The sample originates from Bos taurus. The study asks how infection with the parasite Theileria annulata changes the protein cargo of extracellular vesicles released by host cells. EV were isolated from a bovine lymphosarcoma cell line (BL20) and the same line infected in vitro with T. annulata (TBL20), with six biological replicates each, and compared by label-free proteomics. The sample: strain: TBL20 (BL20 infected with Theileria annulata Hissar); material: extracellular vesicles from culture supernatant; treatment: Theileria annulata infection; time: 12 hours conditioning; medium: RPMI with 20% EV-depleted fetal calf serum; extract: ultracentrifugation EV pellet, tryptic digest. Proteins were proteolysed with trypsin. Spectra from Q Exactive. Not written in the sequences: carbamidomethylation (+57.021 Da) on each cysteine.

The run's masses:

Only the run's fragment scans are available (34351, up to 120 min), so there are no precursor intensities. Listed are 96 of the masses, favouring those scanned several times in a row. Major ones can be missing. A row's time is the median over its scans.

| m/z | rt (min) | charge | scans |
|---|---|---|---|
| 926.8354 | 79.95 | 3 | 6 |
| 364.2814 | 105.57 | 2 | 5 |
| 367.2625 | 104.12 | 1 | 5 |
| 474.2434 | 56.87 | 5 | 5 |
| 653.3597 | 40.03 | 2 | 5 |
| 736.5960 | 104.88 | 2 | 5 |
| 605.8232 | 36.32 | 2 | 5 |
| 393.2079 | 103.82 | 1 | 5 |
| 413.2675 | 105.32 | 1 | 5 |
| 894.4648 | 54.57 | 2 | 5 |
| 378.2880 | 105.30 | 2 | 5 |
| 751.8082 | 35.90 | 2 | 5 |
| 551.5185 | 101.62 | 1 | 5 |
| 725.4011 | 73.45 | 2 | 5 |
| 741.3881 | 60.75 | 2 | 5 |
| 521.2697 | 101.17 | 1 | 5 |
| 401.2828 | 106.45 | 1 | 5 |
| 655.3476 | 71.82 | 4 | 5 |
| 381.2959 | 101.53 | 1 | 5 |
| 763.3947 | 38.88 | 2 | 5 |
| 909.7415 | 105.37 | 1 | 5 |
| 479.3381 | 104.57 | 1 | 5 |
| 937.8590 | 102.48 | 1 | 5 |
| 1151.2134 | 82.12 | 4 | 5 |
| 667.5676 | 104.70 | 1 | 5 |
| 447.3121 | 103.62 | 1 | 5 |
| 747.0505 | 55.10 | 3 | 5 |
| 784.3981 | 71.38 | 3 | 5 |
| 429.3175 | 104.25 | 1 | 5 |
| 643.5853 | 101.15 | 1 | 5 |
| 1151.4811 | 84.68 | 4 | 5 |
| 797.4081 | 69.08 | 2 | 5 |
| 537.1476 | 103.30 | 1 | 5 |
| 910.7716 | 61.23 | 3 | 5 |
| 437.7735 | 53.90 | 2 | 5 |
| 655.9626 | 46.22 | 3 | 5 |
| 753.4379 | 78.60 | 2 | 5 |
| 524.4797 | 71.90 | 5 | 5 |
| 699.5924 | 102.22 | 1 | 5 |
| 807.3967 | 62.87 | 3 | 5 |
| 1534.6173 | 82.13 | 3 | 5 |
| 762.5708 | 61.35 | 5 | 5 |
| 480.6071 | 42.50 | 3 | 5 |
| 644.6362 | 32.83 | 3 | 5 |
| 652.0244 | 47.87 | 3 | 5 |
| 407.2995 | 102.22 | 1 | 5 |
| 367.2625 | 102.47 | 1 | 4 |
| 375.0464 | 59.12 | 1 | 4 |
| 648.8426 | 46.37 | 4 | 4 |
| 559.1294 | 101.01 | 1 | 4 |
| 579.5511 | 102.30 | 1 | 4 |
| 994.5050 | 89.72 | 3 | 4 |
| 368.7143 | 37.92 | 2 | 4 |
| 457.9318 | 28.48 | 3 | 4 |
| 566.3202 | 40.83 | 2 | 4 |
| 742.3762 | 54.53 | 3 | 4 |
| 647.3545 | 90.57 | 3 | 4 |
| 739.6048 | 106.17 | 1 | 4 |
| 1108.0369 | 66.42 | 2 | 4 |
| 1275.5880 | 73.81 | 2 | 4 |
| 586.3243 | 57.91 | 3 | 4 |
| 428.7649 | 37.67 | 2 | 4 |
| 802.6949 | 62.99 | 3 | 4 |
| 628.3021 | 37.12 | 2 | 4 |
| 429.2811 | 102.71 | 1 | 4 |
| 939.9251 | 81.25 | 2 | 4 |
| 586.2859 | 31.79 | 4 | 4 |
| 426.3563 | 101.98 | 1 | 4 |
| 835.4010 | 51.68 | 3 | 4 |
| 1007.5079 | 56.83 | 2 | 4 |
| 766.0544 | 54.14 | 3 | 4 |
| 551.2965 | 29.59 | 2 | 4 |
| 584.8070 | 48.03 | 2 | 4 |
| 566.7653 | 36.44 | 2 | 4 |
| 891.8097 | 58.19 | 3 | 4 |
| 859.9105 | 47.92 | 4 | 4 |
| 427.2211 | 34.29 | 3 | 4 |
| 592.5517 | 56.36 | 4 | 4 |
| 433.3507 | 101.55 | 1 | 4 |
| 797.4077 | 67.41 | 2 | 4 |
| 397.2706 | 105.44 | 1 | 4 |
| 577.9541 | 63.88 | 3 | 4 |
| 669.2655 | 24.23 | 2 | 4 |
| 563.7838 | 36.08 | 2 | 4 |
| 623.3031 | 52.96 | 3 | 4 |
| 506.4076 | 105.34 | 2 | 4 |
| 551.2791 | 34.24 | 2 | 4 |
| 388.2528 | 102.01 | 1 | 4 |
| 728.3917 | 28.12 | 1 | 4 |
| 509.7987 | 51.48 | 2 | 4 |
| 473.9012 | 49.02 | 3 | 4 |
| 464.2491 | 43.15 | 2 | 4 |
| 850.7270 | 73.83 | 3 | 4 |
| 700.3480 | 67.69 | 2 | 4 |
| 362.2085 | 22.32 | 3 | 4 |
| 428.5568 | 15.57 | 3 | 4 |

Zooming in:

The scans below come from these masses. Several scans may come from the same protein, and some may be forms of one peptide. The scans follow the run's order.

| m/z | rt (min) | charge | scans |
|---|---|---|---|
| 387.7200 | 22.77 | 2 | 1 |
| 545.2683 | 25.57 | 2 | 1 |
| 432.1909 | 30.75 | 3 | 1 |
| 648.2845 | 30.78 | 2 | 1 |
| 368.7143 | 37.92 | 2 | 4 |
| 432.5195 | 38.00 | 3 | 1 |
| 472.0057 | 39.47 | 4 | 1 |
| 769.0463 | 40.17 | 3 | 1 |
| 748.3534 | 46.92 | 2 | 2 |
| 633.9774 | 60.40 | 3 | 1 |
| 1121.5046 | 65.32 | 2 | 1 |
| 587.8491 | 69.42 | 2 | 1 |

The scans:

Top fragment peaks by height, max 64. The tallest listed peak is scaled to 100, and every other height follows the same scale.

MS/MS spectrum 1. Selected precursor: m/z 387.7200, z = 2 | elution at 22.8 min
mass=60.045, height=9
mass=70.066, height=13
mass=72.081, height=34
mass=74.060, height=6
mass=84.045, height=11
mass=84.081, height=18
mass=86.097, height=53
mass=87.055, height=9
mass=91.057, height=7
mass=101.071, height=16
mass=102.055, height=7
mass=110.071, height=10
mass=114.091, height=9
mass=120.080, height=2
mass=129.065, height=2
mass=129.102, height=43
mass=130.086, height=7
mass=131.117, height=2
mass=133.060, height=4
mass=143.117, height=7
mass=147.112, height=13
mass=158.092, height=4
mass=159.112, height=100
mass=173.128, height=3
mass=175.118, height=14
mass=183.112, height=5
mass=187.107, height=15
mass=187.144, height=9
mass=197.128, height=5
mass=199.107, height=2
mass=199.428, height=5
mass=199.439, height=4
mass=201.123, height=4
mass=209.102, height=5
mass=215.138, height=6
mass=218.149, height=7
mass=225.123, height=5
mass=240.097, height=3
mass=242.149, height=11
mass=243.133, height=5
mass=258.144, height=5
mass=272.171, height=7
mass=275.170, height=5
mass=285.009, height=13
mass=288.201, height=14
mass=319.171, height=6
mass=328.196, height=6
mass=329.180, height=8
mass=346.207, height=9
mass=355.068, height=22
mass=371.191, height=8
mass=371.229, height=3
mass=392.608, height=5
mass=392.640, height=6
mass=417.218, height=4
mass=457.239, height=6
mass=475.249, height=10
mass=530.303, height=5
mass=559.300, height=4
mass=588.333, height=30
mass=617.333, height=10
Annotation: a1 = 60.05 | imm V = 72.08 | imm E-18 = 84.05 | imm K-17 = 84.08 | imm L/I = 86.10 | imm Q = 101.07 | imm E = 102.06 | y1-18 = 129.10 | y1-17 = 130.09 | y1 = 147.11 | a2 = 159.11 | b2 = 187.11 | y2-17 = 201.12 | int(LE-28) = 215.14 | y2 = 218.15 | int(LE-18) = 225.12 | int(LE) = 243.13 | y3-18 = 328.20 | y3-17 = 329.18 | y3 = 346.21 | int(LEQ) = 371.19 | y4-18 = 457.24 | y4 = 475.25 | y5 = 588.33
Best candidate: SVLEQAK
Conf.: secure

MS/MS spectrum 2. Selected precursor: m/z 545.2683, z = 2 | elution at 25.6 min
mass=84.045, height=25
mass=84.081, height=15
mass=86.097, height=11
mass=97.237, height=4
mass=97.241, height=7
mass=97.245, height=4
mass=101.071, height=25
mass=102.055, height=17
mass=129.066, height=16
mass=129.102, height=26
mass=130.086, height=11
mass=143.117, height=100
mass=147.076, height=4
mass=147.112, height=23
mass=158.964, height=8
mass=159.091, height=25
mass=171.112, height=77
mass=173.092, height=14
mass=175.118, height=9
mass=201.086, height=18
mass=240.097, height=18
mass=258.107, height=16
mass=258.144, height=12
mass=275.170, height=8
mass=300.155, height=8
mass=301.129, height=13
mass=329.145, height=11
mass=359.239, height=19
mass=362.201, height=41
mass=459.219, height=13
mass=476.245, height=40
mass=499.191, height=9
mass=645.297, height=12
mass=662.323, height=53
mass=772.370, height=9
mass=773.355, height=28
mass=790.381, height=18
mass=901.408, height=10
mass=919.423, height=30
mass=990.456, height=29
Annotation: imm E-18 = 84.05 | imm K-17 = 84.08 | imm Q = 101.07 | imm E = 102.06 | y1-18 = 129.10 | y1-17 = 130.09 | a2 = 143.12 | y1 = 147.11 | imm W = 159.09 | b2 = 171.11 | int(AE-28) = 173.09 | int(AE) = 201.09 | int(EQ-18) = 240.10 | int(EQ) = 258.11 | y2-17 = 258.14 | y2 = 275.17 | b3 = 300.16 | int(WN) = 301.13 | int(AEQ) = 329.15 | y3 = 362.20 | y4-17 = 459.22 | y4 = 476.25 | y5-17 = 645.30 | y5 = 662.32 | y6-18 = 772.37 | y6-17 = 773.36 | y6 = 790.38 | y7-18 = 901.41 | y7 = 919.42 | y8 = 990.46
Best candidate: VAEQWNSQK
Conf.: secure

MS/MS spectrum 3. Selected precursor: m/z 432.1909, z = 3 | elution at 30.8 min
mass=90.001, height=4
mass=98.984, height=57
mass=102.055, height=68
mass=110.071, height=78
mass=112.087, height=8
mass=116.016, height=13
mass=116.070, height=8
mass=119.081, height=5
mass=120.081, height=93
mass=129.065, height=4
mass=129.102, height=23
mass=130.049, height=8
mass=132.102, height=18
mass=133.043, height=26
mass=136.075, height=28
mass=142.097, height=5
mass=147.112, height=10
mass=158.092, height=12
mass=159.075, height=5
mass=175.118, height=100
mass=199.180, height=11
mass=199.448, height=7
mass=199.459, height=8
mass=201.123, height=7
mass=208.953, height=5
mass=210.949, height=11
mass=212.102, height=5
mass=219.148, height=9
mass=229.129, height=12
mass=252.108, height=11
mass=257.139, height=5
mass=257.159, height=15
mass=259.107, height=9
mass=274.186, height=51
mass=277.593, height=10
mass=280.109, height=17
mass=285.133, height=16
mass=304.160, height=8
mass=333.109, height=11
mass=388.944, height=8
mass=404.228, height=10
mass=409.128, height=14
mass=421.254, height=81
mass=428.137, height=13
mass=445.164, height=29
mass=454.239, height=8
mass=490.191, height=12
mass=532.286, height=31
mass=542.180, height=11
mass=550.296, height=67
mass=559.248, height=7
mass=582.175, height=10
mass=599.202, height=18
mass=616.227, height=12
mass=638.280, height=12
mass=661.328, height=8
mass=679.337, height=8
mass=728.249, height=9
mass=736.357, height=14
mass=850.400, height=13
Annotation: imm E = 102.06 | imm H = 110.07 | imm R-17 = 112.09 | imm F = 120.08 | a1 = 133.04 | y1-17 = 158.09 | y1 = 175.12 | int(HN) = 252.11 | int(FH-28) = 257.14 | y2-17 = 257.16 | y2 = 274.19 | b4^2+ = 280.11 | int(FH) = 285.13 | y3-17 = 404.23 | y3 = 421.25 | b3 = 445.16 | y4-18 = 532.29 | b4-17 = 542.18 | y4 = 550.30 | b5-17 = 599.20 | b5 = 616.23 | y5-18 = 661.33 | y5 = 679.34 | b6-17 = 728.25 | y6 = 736.36 | y7 = 850.40
Best candidate: CFHNGEEFVR
Conf.: secure

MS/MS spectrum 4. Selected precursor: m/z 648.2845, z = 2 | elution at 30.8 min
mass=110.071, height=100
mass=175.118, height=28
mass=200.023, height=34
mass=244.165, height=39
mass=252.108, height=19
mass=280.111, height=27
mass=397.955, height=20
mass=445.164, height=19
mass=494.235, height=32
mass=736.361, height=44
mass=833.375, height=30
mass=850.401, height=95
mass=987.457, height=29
Annotation: imm H = 110.07 | y1 = 175.12 | int(HN) = 252.11 | a2 = 280.11 | b3 = 445.16 | y8^2+ = 494.24 | y6 = 736.36 | y7-17 = 833.38 | y7 = 850.40 | y8 = 987.46
Best candidate: CFHNGEEFVR via the M+1 peak
Conf.: probable

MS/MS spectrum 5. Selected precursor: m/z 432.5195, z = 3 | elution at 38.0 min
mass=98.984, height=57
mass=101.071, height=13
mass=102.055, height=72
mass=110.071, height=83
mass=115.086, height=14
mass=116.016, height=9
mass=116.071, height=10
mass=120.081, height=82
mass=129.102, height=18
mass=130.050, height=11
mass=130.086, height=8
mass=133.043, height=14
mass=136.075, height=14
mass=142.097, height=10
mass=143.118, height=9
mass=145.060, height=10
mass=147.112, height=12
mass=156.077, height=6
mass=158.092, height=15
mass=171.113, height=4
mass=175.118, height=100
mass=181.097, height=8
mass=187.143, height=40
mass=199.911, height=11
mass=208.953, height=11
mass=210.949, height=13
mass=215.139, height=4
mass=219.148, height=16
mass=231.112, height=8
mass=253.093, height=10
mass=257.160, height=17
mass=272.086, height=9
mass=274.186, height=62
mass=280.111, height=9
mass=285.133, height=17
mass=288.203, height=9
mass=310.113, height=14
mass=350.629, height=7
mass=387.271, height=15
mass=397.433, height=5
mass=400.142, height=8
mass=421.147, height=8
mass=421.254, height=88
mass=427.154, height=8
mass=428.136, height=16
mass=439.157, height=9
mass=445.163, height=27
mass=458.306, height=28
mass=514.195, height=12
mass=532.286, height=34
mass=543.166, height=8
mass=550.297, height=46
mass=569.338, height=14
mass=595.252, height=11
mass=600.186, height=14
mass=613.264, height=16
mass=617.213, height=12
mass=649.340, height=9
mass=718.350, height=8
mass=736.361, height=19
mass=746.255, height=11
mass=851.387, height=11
Relative to scan 3, this peptide measures about 0.99 Da heavier. Recurring here: scan 3's b3, y1, y2, y3, y4 and y6. Shifted by that mass: that scan's b5 to 617.21, y7 to 851.39.
Annotation: imm E = 102.06 | imm H = 110.07 | imm F = 120.08 | a1 = 133.04 | y1-17 = 158.09 | y1 = 175.12 | int(HN[+0.9840]) = 253.09 | y2-17 = 257.16 | b4-17^2+ = 272.09 | y2 = 274.19 | a2 = 280.11 | int(FH) = 285.13 | int(HN[+0.9840]G) = 310.11 | y3 = 421.25 | b3-18 = 427.15 | int(HN[+0.9840]GE) = 439.16 | b3 = 445.16 | y4-18 = 532.29 | b4-17 = 543.17 | y4 = 550.30 | b5-17 = 600.19 | b5 = 617.21 | y6-18 = 718.35 | y6 = 736.36 | b6 = 746.26 | y7 = 851.39
Best candidate: CFHN[+0.9840]GEEFVR
Conf.: secure

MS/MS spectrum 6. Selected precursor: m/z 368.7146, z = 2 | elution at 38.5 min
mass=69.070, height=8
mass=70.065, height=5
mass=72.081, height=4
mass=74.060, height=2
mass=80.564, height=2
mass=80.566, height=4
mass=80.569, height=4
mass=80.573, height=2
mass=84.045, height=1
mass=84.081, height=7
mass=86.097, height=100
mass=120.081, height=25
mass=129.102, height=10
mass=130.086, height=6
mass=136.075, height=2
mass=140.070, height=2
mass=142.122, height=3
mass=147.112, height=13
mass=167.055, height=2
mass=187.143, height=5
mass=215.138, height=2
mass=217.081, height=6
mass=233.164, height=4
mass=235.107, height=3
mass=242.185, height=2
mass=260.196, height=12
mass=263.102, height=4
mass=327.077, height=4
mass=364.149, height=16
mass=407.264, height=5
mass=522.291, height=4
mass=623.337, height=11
Annotation: none made
Best candidate: unknown

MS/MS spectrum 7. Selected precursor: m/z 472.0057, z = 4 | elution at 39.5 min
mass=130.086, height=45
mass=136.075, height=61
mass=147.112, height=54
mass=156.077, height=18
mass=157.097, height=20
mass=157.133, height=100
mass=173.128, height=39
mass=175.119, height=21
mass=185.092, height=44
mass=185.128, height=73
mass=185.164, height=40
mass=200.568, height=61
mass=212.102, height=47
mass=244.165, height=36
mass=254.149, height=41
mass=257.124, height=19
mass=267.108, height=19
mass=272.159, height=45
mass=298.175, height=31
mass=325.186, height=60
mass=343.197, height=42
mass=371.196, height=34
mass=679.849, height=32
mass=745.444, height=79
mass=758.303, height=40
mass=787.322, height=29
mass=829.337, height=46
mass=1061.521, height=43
Annotation: y1-17 = 130.09 | imm Y = 136.08 | y1 = 147.11 | int(PS-28) = 157.10 | a2 = 157.13 | int(PS) = 185.09 | b2 = 185.13 | a3 = 244.17 | b3-18 = 254.15 | int(EH) = 267.11 | b3 = 272.16 | int(PSI) = 298.18 | b4-18 = 325.19 | b4 = 343.20 | y11^2+ = 679.85 | y8 = 1061.52
Best candidate: LASALAPSIYEHEDIKK
Conf.: probable

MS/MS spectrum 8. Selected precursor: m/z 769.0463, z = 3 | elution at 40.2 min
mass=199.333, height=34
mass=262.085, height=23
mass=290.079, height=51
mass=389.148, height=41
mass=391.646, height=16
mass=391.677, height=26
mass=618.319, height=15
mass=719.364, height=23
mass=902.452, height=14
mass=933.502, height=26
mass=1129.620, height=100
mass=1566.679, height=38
Annotation: a2 = 262.09 | b2 = 290.08 | b3 = 389.15 | y5 = 618.32 | y6 = 719.36 | y16^2+ = 902.45 | y8 = 933.50 | y10 = 1129.62
Best candidate: CEVLCGQSNKPVTLTVEQSR
Conf.: probable

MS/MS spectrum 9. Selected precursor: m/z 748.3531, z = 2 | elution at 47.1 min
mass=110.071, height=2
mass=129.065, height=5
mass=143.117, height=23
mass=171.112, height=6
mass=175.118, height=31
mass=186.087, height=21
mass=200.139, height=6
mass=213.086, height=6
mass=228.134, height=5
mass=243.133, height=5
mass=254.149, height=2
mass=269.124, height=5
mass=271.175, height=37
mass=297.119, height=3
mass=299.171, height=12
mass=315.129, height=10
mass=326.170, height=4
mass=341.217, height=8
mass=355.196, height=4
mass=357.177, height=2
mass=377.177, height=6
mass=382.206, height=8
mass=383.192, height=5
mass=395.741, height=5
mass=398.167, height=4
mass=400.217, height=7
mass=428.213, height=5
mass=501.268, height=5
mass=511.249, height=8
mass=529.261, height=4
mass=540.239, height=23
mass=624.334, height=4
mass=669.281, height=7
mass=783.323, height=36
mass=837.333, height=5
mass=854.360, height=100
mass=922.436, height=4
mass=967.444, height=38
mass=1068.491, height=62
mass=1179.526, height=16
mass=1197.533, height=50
Annotation: b2 = 129.07 | int(GI-28) = 143.12 | int(GI) = 171.11 | y1 = 175.12 | b3 = 186.09 | int(GGI) = 228.13 | int(IE) = 243.13 | a4 = 271.18 | int(ANE-18) = 297.12 | b4 = 299.17 | int(ANE) = 315.13 | int(GGIE) = 357.18 | y3 = 377.18 | a5 = 400.22 | b5 = 428.21 | a6 = 501.27 | b6-18 = 511.25 | b6 = 529.26 | y4 = 540.24 | b7-18 = 624.33 | y5 = 669.28 | y6 = 783.32 | y7-17 = 837.33 | y7 = 854.36 | y8 = 967.44 | y9 = 1068.49 | y10-18 = 1179.53 | y10 = 1197.53
Best candidate: AGGIETIANEYSDR
Conf.: secure

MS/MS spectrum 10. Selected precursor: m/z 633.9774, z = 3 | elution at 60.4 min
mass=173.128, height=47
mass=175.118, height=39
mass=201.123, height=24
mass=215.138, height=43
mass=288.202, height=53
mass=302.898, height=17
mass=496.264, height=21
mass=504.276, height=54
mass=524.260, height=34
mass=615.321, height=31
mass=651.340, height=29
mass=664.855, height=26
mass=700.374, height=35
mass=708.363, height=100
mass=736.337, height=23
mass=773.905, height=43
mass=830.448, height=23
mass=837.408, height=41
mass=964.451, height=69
Annotation: a2 = 173.13 | y1 = 175.12 | b2 = 201.12 | y2 = 288.20 | a4 = 496.26 | y4 = 504.28 | b4 = 524.26 | y5 = 651.34 | y6 = 708.36 | b6 = 736.34 | y7 = 837.41 | b8 = 964.45
Best candidate: SIWHPDVEVEGFSELR
Conf.: secure

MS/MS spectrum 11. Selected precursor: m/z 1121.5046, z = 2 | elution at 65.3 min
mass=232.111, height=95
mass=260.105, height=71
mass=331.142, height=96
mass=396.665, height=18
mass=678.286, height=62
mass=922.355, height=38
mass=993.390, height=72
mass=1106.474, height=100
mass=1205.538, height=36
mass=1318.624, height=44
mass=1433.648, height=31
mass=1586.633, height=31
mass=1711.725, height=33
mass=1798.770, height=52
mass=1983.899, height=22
Annotation: a2 = 232.11 | b2 = 260.11 | b3 = 331.14 | y5 = 678.29 | y7 = 922.36 | y8 = 993.39 | y9 = 1106.47 | y10 = 1205.54 | y11 = 1318.62 | y12 = 1433.65 | y14 = 1711.73 | y15 = 1798.77
Best candidate: CVALSDYDLVLAEDEEMNR
Conf.: secure

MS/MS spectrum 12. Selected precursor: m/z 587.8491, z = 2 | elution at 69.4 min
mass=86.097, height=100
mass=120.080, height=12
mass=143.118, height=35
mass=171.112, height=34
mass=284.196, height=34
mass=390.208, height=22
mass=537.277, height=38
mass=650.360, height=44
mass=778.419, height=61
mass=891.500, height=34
Annotation: imm L/I = 86.10 | imm F = 120.08 | a2 = 143.12 | b2 = 171.11 | b3 = 284.20 | y4 = 390.21 | y5 = 537.28 | y6 = 650.36 | y7 = 778.42 | y8 = 891.50
Best candidate: GILLQLFGGTR
Conf.: secure

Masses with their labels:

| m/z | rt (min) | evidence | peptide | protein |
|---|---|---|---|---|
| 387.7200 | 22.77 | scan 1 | SVLEQAK | HSPA4 |
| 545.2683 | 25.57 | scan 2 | VAEQWNSQK | Bota-DRB07 |
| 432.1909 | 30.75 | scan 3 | CFHNGEEFVR | Bota-DRB07 |
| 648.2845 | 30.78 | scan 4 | CFHNGEEFVR via the M+1 peak | Bota-DRB07 |
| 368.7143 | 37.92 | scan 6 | unassigned | - |
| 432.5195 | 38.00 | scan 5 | CFHN[+0.9840]GEEFVR | Bota-DRB07 |
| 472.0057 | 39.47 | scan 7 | LASALAPSIYEHEDIKK | MCM4 |
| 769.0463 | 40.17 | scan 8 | CEVLCGQSNKPVTLTVEQSR | TM9SF4 |
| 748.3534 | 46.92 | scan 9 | AGGIETIANEYSDR | HSPA4 |
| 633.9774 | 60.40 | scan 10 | SIWHPDVEVEGFSELR | PARP1 |
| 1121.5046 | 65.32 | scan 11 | CVALSDYDLVLAEDEEMNR | GNAI3 |
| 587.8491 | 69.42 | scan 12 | GILLQLFGGTR | MCM4 |

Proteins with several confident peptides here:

- Scans 1 and 9: 2 peptides of Heat shock 70 kDa protein 4 (HSPA4, E1BBY7). These scans cover residues 20-33 and 323-329 of its 840 residues.
- Scans 2, 3, 4 and 5: 2 peptides of DR beta-chain antigen binding domain (Bota-DRB07, Q30322). These scans cover residues 21-30 and 48-56 of its 85 residues.
- Scans 7 and 12: 2 peptides of DNA replication licensing factor MCM4 (MCM4, A0AAA9S1P6). These scans cover residues 484-511 of its 885 residues.